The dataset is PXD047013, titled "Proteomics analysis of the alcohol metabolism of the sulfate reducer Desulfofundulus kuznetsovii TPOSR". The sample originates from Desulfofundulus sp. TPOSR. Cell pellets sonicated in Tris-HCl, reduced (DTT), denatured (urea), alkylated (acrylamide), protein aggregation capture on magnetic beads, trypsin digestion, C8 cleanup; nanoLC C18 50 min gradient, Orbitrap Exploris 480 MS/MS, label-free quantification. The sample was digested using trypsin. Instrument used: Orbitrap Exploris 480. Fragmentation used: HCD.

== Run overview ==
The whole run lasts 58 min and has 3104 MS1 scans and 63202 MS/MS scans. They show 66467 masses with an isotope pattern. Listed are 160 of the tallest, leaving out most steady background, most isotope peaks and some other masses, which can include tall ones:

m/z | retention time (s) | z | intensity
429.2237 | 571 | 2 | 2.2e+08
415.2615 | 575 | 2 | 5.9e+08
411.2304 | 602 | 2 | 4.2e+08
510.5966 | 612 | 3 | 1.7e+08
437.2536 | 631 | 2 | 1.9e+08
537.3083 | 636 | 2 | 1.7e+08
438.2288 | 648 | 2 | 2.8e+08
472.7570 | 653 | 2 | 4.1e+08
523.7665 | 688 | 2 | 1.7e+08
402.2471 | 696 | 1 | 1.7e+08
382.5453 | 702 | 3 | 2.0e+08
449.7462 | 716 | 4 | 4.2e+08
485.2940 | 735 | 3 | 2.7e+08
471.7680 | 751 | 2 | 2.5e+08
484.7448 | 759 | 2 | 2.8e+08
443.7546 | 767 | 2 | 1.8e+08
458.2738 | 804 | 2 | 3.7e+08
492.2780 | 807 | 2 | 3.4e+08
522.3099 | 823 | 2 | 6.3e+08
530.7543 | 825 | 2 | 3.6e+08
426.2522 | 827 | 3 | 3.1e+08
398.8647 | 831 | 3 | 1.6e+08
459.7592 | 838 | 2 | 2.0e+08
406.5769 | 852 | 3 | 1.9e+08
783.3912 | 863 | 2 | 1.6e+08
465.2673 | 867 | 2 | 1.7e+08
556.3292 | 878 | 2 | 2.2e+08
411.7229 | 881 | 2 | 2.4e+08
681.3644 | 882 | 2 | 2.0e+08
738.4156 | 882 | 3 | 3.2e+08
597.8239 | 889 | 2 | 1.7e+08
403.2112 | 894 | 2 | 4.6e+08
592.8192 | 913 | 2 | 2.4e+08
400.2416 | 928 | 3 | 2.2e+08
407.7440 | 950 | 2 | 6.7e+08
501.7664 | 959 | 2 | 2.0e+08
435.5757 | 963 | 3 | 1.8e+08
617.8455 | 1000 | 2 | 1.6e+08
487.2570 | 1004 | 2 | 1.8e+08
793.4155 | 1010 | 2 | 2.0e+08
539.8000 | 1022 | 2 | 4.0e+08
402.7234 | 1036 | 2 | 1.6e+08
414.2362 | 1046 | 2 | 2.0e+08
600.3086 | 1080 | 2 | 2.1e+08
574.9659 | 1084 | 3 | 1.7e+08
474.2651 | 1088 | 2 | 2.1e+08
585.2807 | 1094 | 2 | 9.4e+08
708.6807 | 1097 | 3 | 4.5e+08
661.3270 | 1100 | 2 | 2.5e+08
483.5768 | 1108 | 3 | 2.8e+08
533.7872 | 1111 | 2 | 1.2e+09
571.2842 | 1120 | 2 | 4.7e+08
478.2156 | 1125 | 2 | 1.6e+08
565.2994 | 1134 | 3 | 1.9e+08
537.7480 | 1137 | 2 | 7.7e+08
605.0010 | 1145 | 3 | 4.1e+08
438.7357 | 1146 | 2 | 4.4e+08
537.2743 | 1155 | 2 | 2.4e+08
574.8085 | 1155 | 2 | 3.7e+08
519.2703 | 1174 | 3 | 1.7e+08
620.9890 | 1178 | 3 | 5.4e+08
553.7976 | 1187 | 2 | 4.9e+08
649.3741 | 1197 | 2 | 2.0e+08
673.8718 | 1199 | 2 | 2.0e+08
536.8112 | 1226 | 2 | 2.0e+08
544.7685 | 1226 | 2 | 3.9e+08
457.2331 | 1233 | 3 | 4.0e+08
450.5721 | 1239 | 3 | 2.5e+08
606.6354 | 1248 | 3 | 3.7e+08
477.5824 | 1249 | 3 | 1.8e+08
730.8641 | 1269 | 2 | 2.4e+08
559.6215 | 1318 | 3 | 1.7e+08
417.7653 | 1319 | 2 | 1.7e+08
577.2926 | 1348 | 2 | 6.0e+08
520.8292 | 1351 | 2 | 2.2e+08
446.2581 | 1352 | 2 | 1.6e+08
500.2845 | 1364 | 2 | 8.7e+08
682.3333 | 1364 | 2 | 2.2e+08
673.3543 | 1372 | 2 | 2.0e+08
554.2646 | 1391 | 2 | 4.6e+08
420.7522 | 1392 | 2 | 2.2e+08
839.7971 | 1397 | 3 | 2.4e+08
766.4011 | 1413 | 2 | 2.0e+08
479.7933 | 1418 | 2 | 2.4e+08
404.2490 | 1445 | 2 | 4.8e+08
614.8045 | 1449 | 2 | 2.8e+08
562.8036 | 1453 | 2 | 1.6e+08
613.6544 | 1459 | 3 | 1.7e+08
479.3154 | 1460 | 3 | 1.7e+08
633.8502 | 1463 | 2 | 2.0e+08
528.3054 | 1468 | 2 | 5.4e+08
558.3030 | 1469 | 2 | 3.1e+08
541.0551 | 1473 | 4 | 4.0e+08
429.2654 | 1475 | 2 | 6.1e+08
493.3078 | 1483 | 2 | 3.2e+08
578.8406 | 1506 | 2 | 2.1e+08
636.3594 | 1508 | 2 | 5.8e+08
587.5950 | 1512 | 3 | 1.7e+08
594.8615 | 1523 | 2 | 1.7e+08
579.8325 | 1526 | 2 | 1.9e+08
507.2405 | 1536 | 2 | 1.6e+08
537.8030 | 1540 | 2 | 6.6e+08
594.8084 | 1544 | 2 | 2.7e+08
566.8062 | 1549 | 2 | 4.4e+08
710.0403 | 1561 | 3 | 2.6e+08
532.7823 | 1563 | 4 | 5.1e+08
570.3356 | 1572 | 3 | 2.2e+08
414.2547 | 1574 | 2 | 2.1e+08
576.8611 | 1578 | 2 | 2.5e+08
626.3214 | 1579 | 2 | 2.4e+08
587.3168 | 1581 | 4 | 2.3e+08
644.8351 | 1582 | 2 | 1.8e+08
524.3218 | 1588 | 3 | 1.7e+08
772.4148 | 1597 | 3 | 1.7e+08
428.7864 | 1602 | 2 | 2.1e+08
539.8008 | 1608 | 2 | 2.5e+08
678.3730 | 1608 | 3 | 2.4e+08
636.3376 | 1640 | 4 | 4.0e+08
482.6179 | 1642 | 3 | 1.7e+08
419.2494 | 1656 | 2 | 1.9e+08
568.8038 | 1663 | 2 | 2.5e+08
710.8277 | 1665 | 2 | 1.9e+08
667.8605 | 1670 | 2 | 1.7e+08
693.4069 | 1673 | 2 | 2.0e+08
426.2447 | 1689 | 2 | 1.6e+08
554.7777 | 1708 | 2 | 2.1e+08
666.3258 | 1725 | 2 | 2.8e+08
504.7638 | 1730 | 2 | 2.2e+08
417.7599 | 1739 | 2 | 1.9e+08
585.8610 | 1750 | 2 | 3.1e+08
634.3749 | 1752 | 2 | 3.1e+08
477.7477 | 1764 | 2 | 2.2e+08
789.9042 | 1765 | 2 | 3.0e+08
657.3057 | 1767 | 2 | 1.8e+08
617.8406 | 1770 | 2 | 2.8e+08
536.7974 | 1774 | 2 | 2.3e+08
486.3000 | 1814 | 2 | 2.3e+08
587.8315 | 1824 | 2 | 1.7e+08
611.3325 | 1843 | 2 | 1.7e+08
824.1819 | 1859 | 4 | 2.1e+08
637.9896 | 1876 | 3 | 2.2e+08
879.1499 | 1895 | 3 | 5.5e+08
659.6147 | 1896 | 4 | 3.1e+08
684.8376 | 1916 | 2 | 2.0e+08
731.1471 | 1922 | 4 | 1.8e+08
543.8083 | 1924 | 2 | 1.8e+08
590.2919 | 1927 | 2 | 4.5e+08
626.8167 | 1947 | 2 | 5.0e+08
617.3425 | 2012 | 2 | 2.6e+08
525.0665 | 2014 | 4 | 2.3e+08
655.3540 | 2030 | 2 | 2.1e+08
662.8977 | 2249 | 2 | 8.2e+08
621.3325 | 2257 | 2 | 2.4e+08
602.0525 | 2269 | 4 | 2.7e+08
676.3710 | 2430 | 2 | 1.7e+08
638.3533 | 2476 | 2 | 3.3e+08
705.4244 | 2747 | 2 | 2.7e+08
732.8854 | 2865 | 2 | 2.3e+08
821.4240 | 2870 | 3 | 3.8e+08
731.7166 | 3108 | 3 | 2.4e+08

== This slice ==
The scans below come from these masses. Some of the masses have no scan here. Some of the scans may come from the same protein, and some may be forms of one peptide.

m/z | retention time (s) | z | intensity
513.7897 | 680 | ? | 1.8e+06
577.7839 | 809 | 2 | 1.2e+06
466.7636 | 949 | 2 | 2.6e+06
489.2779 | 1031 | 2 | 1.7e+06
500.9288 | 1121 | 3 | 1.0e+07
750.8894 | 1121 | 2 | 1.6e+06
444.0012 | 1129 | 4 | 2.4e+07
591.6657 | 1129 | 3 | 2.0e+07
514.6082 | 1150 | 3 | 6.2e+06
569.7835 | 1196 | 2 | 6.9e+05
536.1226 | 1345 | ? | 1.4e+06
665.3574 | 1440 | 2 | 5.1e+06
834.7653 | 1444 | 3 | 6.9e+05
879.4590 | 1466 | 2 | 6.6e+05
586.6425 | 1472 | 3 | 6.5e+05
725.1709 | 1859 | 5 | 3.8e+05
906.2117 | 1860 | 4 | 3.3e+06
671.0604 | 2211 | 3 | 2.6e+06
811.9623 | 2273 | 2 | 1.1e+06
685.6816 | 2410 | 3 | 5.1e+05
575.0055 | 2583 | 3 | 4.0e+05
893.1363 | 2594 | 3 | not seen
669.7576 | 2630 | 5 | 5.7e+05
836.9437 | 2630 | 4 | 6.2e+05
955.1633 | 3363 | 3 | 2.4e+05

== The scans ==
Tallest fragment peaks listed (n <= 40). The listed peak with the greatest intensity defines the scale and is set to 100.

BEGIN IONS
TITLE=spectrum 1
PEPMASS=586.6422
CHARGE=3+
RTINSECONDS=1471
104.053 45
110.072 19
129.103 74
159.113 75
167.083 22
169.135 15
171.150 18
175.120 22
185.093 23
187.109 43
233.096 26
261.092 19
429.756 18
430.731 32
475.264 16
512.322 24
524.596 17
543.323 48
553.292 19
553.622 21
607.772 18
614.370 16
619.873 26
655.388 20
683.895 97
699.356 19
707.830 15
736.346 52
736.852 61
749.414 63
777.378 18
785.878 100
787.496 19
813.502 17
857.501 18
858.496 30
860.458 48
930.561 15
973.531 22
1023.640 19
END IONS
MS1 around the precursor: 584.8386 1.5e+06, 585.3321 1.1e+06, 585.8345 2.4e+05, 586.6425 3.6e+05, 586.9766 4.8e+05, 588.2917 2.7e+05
Rank 1: EMMGATNPLKAAPGTIR, probability 0.99
Annotation:
104.053 → imm. M
175.120 → y1
233.096 → a2
261.092 → b2
512.322 → y10^2
543.323 → y5
614.370 → y6
619.873 → y12^2
655.388 → y13^2
683.895 → y14^2
749.414 → y15^2
813.502 → y8
1023.640 → y10

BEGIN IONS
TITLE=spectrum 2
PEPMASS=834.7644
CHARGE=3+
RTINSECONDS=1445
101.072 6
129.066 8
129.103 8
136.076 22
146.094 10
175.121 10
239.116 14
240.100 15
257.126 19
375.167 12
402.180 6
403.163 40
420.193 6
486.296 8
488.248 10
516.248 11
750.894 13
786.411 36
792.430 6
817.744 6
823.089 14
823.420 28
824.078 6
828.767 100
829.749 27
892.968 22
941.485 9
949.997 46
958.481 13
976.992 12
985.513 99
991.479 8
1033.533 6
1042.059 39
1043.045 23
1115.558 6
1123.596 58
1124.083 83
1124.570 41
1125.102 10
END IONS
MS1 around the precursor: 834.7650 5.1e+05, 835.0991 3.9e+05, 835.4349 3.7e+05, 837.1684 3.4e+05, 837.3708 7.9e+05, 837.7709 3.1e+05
Rank 1: QQYIANNVAAAEEERKQAEALR, probability 0.90
Annotation:
101.072 → a1
136.076 → imm. Y
175.121 → y1
239.116 → b2-H2O
240.100 → b2-NH3
257.126 → b2
402.180 → b3-H2O
403.163 → b3-NH3
420.193 → b3
486.296 → y8^2
516.248 → b4-NH3
750.894 → y13^2
786.411 → y14^2
828.767 → p-H2O^3
892.968 → y16^2
941.485 → y17-NH3^2
949.997 → y17^2
976.992 → y18-NH3^2
985.513 → y18^2
1033.533 → y19-NH3^2
1042.059 → y19^2
1123.596 → y20^2

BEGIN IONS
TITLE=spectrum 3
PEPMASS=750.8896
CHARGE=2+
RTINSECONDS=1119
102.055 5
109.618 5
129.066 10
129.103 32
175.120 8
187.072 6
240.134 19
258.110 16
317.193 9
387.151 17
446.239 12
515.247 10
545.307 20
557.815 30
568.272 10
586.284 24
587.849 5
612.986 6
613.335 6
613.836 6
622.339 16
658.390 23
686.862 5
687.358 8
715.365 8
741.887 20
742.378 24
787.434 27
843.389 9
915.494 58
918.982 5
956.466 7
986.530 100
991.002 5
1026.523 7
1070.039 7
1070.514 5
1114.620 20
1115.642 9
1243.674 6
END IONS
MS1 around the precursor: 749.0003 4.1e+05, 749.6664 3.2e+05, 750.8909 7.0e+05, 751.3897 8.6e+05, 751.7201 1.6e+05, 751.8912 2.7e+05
Rank 1: AGEEKAQEIVEAAR, probability 0.99
Annotation:
102.055 → imm. E
129.066 → b2
175.120 → y1
187.072 → int. GE
258.110 → b3
317.193 → y3
387.151 → b4
446.239 → y4
515.247 → b5
545.307 → y5
557.815 → y10^2
568.272 → b6-H2O
586.284 → b6
613.335 → y11-H2O^2
613.836 → y11-H2O^2 13C
622.339 → y11^2
658.390 → y6
686.862 → y12^2
687.358 → y12^2 13C
715.365 → y13^2
741.887 → p-H2O^2
742.378 → p-NH3^2
787.434 → y7
843.389 → b8
915.494 → y8
956.466 → b9
986.530 → y9
1114.620 → y10
1243.674 → y11

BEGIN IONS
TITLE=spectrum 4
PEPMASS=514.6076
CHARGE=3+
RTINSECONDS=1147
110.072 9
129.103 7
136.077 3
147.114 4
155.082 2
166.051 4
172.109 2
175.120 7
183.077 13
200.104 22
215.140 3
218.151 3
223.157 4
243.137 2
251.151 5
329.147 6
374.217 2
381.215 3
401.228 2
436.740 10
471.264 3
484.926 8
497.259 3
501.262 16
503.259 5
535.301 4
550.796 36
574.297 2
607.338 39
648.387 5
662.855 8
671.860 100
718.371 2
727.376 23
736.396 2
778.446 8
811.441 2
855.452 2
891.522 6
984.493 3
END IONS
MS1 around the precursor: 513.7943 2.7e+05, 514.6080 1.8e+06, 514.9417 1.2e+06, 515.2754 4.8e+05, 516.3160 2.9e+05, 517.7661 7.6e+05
Rank 1: AQEIVEAARAEAQR, probability 0.99
Annotation:
172.109 → a2
175.120 → y1
183.077 → b2-NH3
200.104 → b2
215.140 → int. EI-CO
243.137 → int. EI
329.147 → b3
374.217 → y3
436.740 → y8^2
501.262 → y9^2
503.259 → y4
550.796 → y10^2
574.297 → y5
607.338 → y11^2
662.855 → y12-H2O^2
671.860 → y12^2
727.376 → y13-NH3^2
855.452 → y8-NH3
984.493 → y9-NH3
Looks chimeric with: HLGNILYAK/2 at m/z 514.80, with y1 147.114, y2 218.151, b2 251.151, y3 381.215, b5 535.301, b6 648.387, y7 778.446

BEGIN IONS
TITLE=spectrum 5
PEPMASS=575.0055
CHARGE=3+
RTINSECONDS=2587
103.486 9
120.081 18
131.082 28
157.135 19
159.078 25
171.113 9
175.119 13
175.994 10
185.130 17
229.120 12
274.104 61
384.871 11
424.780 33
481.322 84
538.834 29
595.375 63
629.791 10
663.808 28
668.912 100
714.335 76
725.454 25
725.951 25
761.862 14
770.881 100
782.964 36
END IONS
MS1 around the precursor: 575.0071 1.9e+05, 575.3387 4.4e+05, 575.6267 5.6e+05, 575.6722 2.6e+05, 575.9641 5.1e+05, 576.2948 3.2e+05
Rank 1: SADLFIDLPPLRLPR, probability 0.99
Annotation:
120.081 → imm. F
131.082 → a2
159.078 → b2
175.119 → y1
229.120 → int. DL
274.104 → b3
424.780 → y7^2
481.322 → y8^2
538.834 → y9^2
595.375 → y10^2
668.912 → y11^2
725.454 → y12^2
725.951 → y12^2 13C
782.964 → y13^2

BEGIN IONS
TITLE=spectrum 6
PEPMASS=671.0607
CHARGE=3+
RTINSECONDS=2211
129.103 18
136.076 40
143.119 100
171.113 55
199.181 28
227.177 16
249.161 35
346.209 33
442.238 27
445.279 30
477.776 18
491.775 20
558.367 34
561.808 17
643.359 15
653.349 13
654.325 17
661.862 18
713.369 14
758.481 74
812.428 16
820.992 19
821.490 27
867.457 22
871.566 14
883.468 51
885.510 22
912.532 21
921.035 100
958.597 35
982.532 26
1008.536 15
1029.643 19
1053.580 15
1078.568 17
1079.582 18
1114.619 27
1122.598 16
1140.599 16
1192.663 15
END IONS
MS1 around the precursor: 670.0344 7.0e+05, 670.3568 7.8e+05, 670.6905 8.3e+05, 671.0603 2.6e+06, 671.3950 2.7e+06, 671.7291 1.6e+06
Rank 1: AVAELRDQVASLSILVAQK, probability 0.99
Annotation:
129.103 → y1-H2O
143.119 → a2
171.113 → b2
199.181 → int. IL-CO
227.177 → int. IL
346.209 → y3
442.238 → b8^2
445.279 → y4
491.775 → b9^2
558.367 → y5
561.808 → b11-H2O^2
661.862 → b13-H2O^2
758.481 → y7
820.992 → y15^2
821.490 → y15^2 13C
871.566 → y8
883.468 → b8
885.510 → y16^2
912.532 → y17-NH3^2
921.035 → y17^2
958.597 → y9
982.532 → b9
1029.643 → y10
1053.580 → b10
1122.598 → b11-H2O
1140.599 → b11

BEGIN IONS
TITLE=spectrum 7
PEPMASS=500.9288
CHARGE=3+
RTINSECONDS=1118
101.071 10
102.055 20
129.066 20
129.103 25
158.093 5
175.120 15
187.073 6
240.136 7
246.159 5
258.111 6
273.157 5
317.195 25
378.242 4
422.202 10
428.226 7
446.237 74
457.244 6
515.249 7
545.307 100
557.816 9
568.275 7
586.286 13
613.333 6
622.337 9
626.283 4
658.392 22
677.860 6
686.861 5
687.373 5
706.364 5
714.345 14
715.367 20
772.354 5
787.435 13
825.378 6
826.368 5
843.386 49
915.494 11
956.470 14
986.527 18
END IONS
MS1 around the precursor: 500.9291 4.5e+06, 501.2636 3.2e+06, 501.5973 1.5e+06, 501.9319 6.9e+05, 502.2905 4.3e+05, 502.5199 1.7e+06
The same neutral mass as scan 3, at another charge and at about the same time. The peaks in common include scan 3's y6, y7, y8, y9, y10^2, y11^2, y12^2 and y13^2.
Rank 1: AGEEKAQEIVEAAR, probability 0.99
Annotation:
101.071 → a2
102.055 → imm. E
129.066 → b2
158.093 → y1-NH3
175.120 → y1
187.073 → int. GE
246.159 → y2
258.111 → b3
273.157 → y5^2
317.195 → y3
422.202 → b8^2
428.226 → y4-H2O
446.237 → y4
457.244 → int. EKAQ
515.249 → b5
545.307 → y5
557.816 → y10^2
568.275 → b6-H2O
586.286 → b6
613.333 → y11-H2O^2
622.337 → y11^2
658.392 → y6
677.860 → y12-H2O^2
686.861 → y12^2
706.364 → y13-H2O^2
714.345 → b7
715.367 → y13^2
787.435 → y7
825.378 → b8-H2O
826.368 → b8-NH3
843.386 → b8
915.494 → y8
956.470 → b9
986.527 → y9

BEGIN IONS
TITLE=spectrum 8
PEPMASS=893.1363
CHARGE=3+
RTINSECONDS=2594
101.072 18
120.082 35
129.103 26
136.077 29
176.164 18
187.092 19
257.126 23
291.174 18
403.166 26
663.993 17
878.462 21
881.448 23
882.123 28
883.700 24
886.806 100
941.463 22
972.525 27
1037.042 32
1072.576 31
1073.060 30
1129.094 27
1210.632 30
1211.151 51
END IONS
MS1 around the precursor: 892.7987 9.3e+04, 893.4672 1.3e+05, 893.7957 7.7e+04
Rank 1: QQYLAEMQKAREEAQAIIQQATK at M+1, probability 0.60 or anything else, probability 0.40
Annotation:
101.072 → a1
129.103 → y1-H2O
136.077 → imm. Y
257.126 → b2
403.166 → b3-NH3
886.806 → p-H2O^3
972.525 → y17^2
1037.042 → y18^2
1072.576 → y19^2
1129.094 → y20^2
1210.632 → y21^2

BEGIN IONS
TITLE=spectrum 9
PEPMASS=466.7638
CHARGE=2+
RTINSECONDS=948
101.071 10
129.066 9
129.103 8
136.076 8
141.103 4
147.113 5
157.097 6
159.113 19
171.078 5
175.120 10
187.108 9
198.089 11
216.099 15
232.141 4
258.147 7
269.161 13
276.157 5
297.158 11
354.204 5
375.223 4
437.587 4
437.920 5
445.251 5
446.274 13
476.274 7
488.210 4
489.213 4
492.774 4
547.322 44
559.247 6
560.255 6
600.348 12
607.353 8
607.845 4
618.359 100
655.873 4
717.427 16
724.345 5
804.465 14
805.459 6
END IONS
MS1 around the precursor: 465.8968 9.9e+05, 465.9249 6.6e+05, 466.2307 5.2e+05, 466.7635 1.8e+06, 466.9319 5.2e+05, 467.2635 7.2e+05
Rank 1: GASVATTLGR, probability 0.99
Annotation:
101.071 → a2
129.066 → b2
159.113 → int. SV-CO
175.120 → y1
187.108 → int. SV
198.089 → b3-H2O
216.099 → b3
232.141 → y2
258.147 → int. ASV
297.158 → b4-H2O
446.274 → y4
547.322 → y5
600.348 → y6-H2O
618.359 → y6
717.427 → y7
804.465 → y8

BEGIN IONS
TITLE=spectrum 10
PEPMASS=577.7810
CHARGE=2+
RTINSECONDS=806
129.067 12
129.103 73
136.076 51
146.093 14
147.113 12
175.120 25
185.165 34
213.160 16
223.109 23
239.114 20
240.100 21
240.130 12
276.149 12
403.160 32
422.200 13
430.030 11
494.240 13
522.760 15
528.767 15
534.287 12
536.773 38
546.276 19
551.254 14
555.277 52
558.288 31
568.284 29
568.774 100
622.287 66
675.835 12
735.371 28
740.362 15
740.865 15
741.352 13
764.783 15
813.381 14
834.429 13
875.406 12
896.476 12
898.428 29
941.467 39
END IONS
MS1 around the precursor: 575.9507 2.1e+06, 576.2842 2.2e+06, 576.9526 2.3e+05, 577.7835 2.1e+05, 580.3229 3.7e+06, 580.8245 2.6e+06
Rank 1: QQYLAEM(ox)QK, probability 0.99
Annotation:
129.103 → y1-H2O
136.076 → imm. Y
147.113 → y1
239.114 → b2-H2O
240.100 → b2-NH3
403.160 → b3-NH3
422.200 → y3
551.254 → y4
558.288 → y5-CH4SO
568.774 → p-H2O^2
622.287 → y5
735.371 → y6
898.428 → y7

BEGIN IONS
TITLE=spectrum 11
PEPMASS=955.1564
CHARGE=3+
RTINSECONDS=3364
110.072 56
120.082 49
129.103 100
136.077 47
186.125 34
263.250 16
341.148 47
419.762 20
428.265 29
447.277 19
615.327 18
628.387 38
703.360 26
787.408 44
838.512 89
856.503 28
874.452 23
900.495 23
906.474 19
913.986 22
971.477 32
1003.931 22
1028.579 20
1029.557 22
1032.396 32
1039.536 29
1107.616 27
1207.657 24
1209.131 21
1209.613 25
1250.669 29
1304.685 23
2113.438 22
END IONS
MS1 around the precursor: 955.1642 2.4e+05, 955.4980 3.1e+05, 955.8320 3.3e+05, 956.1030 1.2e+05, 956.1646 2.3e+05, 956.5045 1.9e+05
Rank 1: not identified

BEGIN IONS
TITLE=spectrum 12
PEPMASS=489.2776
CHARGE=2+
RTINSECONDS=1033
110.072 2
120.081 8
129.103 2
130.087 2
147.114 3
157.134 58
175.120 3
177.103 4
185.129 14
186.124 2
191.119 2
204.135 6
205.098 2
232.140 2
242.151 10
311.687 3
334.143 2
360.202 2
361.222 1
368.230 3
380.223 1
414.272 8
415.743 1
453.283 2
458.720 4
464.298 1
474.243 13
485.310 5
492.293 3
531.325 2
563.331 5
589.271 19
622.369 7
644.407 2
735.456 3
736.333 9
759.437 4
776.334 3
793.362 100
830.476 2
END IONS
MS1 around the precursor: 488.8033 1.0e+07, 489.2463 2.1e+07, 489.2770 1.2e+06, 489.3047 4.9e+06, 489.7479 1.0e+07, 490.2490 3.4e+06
Rank 1: FADLVKER, probability 0.90
Annotation:
120.081 → imm. F
175.120 → y1
191.119 → a2
334.143 → b3
380.223 → y6^2
415.743 → y7^2
531.325 → y4
644.407 → y5
759.437 → y6
830.476 → y7
Looks chimeric with: AGIIHAPIGK/2 at m/z 488.80, with y1 147.114, y2 204.135, b3 242.151, y4 414.272, y5 485.310, b5 492.293, b6 563.331, y6 622.369, y7 735.456

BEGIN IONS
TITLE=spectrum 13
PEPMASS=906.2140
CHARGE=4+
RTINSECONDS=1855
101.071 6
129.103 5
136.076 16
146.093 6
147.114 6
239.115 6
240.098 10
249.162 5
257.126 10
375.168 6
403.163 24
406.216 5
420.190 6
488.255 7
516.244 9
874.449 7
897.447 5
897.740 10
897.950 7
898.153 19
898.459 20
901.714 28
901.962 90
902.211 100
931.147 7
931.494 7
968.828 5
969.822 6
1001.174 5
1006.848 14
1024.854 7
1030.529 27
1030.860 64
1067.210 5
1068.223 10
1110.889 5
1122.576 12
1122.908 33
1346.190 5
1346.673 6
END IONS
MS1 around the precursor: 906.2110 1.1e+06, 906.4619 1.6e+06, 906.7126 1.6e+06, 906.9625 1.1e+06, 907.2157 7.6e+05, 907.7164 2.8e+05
Compared with scan 2, this peptide measures about 1119.56 Da heavier. Shared peaks include that scan's b2 and b3. Shifted by that mass, divided by the ion's charge: scan 2's y14^2 to 1346.190 (y23^2 here).
Rank 1: QQYIANNVAAAEEERKQAEALRQQYLAEMQK, probability 0.90
Annotation:
101.071 → a1
129.103 → y1-H2O
136.076 → imm. Y
147.114 → y1
239.115 → b2-H2O
240.098 → b2-NH3
257.126 → b2
403.163 → b3-NH3
406.216 → y3
420.190 → b3
516.244 → b4-NH3
901.714 → p-H2O^4
901.962 → p-NH3^4
902.211 → p-NH3^4 13C
968.828 → y25^3
1006.848 → y26^3
1030.529 → y27^3
1030.860 → y27^3 13C
1068.223 → y28^3
1122.576 → y29^3
1122.908 → y29^3 13C
1346.190 → y23^2

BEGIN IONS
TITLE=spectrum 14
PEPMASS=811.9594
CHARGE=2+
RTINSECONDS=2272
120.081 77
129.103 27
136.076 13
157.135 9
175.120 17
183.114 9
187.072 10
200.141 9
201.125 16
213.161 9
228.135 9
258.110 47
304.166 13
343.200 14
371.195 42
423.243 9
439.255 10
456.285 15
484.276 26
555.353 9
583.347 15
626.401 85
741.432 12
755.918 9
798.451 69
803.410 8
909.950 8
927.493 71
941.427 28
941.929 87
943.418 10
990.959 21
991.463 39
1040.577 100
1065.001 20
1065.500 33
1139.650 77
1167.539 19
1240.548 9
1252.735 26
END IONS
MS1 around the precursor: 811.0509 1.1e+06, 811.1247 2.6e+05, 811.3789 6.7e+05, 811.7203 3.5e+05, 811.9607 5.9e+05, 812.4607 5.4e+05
Rank 1: GEALLVLEGD(me)PVIAGR, probability 0.30 or GEALLVLEGDPVIAGR(me), probability 0.15 or anything else, probability 0.55
The peaks do not settle the modification site.
Annotation (best match):
175.120 → y1
187.072 → b2
213.161 → int. LV
258.110 → b3
343.200 → a4
371.195 → b4
439.255 → int. D(me)PVI
456.285 → a5
484.276 → b5
555.353 → a6
583.347 → b6
741.432 → y7
798.451 → y8
927.493 → y9
1040.577 → y10
1139.650 → y11
1252.735 → y12

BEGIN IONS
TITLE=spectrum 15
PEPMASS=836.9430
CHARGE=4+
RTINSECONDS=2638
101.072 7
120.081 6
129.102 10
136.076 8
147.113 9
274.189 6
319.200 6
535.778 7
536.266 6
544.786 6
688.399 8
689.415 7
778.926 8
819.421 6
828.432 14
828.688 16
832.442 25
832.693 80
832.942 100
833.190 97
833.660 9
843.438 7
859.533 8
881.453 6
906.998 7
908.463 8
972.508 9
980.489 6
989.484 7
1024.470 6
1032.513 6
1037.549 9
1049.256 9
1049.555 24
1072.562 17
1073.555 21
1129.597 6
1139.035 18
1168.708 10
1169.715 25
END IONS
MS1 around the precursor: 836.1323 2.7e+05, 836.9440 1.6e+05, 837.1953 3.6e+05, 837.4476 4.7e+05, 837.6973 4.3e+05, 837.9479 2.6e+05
Rank 1: QAEALRQQYLAEMQKAREEAQAIIQQATK, probability 0.90
Annotation:
101.072 → a1
129.102 → y1-H2O
136.076 → imm. Y
147.113 → y1
319.200 → y3
535.778 → b9-H2O^2
536.266 → b9-NH3^2
544.786 → b9^2
688.399 → y6
778.926 → y14^2
832.442 → p-H2O^4
832.693 → p-NH3^4
832.942 → p-NH3^4 13C
833.190 → p-NH3^4 13C2
906.998 → y16^2
908.463 → b8-NH3
972.508 → y17^2
1072.562 → y19^2

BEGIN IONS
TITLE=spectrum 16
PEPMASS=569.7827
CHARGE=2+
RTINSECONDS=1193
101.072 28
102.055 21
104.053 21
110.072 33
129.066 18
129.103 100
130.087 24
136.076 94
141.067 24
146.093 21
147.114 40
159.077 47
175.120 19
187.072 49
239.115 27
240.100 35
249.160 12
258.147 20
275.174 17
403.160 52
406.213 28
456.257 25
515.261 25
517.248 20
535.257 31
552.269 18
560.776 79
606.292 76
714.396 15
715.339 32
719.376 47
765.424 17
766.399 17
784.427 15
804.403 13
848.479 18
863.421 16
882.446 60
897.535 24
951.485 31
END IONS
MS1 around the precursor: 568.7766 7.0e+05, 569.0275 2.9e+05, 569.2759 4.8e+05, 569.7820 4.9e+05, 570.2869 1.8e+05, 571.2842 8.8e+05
Relative to scan 10, the neutral mass is about 16.00 Da lighter. Shared peaks include that scan's y1. Moved by the same mass: scan 10's y3 to 406.213, y4 to 535.257, y5 to 606.292, y6 to 719.376, y7 to 882.446.
Rank 1: QQYLAEMQK, probability 0.99
Annotation:
101.072 → a1
102.055 → imm. E
104.053 → imm. M
129.103 → y1-H2O
130.087 → y1-NH3
136.076 → imm. Y
147.114 → y1
239.115 → b2-H2O
240.100 → b2-NH3
258.147 → y2-NH3
275.174 → y2
403.160 → b3-NH3
406.213 → y3
515.261 → b4-H2O
517.248 → y4-H2O
535.257 → y4
560.776 → p-H2O^2
606.292 → y5
715.339 → b6-H2O
719.376 → y6
882.446 → y7

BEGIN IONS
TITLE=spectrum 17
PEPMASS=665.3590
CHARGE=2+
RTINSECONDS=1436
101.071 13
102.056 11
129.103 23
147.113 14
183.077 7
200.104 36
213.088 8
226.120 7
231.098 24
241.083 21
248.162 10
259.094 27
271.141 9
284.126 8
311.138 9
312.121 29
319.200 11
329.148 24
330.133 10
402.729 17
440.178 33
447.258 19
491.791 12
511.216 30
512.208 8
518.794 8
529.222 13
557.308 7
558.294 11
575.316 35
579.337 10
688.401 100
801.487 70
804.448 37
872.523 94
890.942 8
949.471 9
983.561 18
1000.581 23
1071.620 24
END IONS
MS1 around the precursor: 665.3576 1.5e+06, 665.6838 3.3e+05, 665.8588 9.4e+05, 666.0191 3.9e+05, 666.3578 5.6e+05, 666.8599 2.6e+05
Against scan 15, this peptide measures about 2015.04 Da lighter. Shared peaks include scan 15's y1, y3 and y6.
Rank 1: EEAQAIIQQATK, probability 0.99
Annotation:
101.071 → imm. Q
102.056 → a1
129.103 → y1-H2O
147.113 → y1
200.104 → int. AQ
231.098 → a2
241.083 → b2-H2O
248.162 → y2
259.094 → b2
271.141 → int. AQA
311.138 → int. EAQ-H2O
312.121 → b3-H2O
319.200 → y3
329.148 → int. EAQ
330.133 → b3
440.178 → b4-H2O
447.258 → y4
491.791 → y9-H2O^2
511.216 → b5-H2O
529.222 → b5
557.308 → y5-H2O
558.294 → y5-NH3
575.316 → y5
688.401 → y6
801.487 → y7
872.523 → y8
983.561 → y9-NH3
1000.581 → y9
1071.620 → y10

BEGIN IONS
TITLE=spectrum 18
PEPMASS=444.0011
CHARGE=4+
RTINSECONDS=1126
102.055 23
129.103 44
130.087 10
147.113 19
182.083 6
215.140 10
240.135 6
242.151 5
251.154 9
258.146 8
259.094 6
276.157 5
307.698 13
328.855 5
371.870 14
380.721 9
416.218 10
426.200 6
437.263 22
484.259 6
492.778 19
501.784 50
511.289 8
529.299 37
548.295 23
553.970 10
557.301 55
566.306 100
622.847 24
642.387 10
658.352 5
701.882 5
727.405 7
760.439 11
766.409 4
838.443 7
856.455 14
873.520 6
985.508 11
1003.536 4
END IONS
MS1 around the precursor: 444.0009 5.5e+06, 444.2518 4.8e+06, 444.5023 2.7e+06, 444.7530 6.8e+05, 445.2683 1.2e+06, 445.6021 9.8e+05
Rank 1: IKESALEEIAREKEK, probability 0.99
Annotation:
102.055 → imm. E
129.103 → y1-H2O
130.087 → y1-NH3
147.113 → y1
258.146 → y2-H2O
259.094 → int. EE
276.157 → y2
380.721 → y6^2
416.218 → int. KESA
437.263 → y7^2
492.778 → y8-H2O^2
501.784 → y8^2
511.289 → b5-H2O
529.299 → b5
553.970 → y14^3
557.301 → y9-H2O^2
566.306 → y9^2
622.847 → y10^2
642.387 → b6
701.882 → y12^2
760.439 → y6
766.409 → y13^2
873.520 → y7

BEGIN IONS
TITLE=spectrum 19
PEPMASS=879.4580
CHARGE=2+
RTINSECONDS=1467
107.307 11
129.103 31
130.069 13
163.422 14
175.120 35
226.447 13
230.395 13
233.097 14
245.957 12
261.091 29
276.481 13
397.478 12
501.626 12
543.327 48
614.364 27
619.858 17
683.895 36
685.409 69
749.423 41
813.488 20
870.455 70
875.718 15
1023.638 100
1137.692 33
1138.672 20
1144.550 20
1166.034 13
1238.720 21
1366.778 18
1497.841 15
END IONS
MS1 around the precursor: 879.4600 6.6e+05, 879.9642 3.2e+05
Same neutral mass as scan 1, at another charge and at about the same time. Recurring here: that scan's y1, y5, y6, y8, y10, y12^2, y14^2 and y15^2.
Rank 1: EMMGATNPLKAAPGTIR, probability 0.99
Annotation:
175.120 → y1
233.097 → a2
261.091 → b2
543.327 → y5
614.364 → y6
619.858 → y12^2
683.895 → y14^2
685.409 → y7
749.423 → y15^2
813.488 → y8
870.455 → p-H2O^2
1023.638 → y10
1137.692 → y11
1144.550 → b11
1238.720 → y12
1366.778 → y14
1497.841 → y15

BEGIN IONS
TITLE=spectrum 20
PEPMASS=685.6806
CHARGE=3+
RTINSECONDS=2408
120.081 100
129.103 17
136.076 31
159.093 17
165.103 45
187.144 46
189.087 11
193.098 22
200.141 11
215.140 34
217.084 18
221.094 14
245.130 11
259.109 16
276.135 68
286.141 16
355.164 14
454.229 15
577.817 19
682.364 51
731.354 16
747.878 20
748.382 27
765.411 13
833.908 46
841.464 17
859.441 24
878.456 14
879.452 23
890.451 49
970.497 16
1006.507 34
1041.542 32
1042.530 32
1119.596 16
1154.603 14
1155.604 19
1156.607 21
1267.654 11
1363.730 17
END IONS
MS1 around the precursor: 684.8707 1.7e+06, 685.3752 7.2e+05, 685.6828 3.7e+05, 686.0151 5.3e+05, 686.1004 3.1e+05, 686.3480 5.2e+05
Rank 1: FQIGDMPFLFKDNQGAAR, probability 0.90
Annotation:
120.081 → imm. F
245.130 → int. PF
259.109 → b2-NH3
276.135 → b2
286.141 → int. IGD
682.364 → y12^2
731.354 → y7
747.878 → y13^2
748.382 → y13^2 13C
833.908 → y15^2
859.441 → y8
890.451 → y16^2
1006.507 → y9
1119.596 → y10
1363.730 → y12

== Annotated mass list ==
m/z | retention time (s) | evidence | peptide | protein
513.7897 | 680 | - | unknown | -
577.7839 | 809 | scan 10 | QQYLAEM(ox)QK | atpF
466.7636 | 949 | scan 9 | GASVATTLGR | Ferrous iron transport protein B (A0A1M6J5A2)
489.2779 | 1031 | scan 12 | FADLVKER | C4-dicarboxylate-binding protein DctP (A0A1M6G534)
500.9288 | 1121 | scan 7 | AGEEKAQEIVEAAR | atpF
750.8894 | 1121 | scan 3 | AGEEKAQEIVEAAR | atpF
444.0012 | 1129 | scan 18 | IKESALEEIAREKEK | atpF
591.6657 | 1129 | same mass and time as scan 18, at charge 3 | IKESALEEIAREKEK | atpF
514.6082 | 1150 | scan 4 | AQEIVEAARAEAQR | atpF
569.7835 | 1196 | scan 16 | QQYLAEMQK | atpF
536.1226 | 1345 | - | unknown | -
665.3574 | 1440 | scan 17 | EEAQAIIQQATK | atpF
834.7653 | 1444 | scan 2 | QQYIANNVAAAEEERKQAEALR | atpF
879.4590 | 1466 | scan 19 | EMMGATNPLKAAPGTIR | ndk
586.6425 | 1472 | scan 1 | EMMGATNPLKAAPGTIR | ndk
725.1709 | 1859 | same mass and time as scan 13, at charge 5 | QQYIANNVAAAEEERKQAEALRQQYLAEMQK | atpF
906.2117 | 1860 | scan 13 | QQYIANNVAAAEEERKQAEALRQQYLAEMQK | atpF
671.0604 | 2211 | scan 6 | AVAELRDQVASLSILVAQK | atpF
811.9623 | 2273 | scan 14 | GEALLVLEGD(me)PVIAGR (only a guess) | a variant or close relative of Ferrous iron transport protein B (A0A1M6J5A2), if the peptide is right
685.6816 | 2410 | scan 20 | FQIGDMPFLFKDNQGAAR | C4-dicarboxylate-binding protein DctP (A0A1M6G534)
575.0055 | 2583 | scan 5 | SADLFIDLPPLRLPR | Ferrous iron transport protein B (A0A1M6J5A2)
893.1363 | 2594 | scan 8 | QQYLAEMQKAREEAQAIIQQATK at M+1 (uncertain) | atpF, if the peptide is right
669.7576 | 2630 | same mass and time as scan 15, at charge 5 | QAEALRQQYLAEMQKAREEAQAIIQQATK | atpF
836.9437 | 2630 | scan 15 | QAEALRQQYLAEMQKAREEAQAIIQQATK | atpF
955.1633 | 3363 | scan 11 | unknown | -

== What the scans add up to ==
- Scans 2, 3, 4, 6, 7, 10, 13, 15, 16, 17 and 18: 9 peptides of ATP synthase subunit b (atpF, A0A1M6HP03, Desulfofundulus thermosubterraneus). These scans cover residues 40-137 of its 164 residues. Scan 8 may belong here too.
- Scans 5 and 9: 2 peptides of Ferrous iron transport protein B (SAMN02745219_02510, A0A1M6J5A2, Desulfofundulus thermosubterraneus). These scans cover residues 243-252 and 461-475 of its 658 residues. Scan 14 may belong here too.
- Scans 12 and 20: 2 peptides of C4-dicarboxylate-binding protein DctP (SAMN02745219_01625, A0A1M6G534, Desulfofundulus thermosubterraneus). These scans cover residues 60-67 and 114-131 of its 340 residues.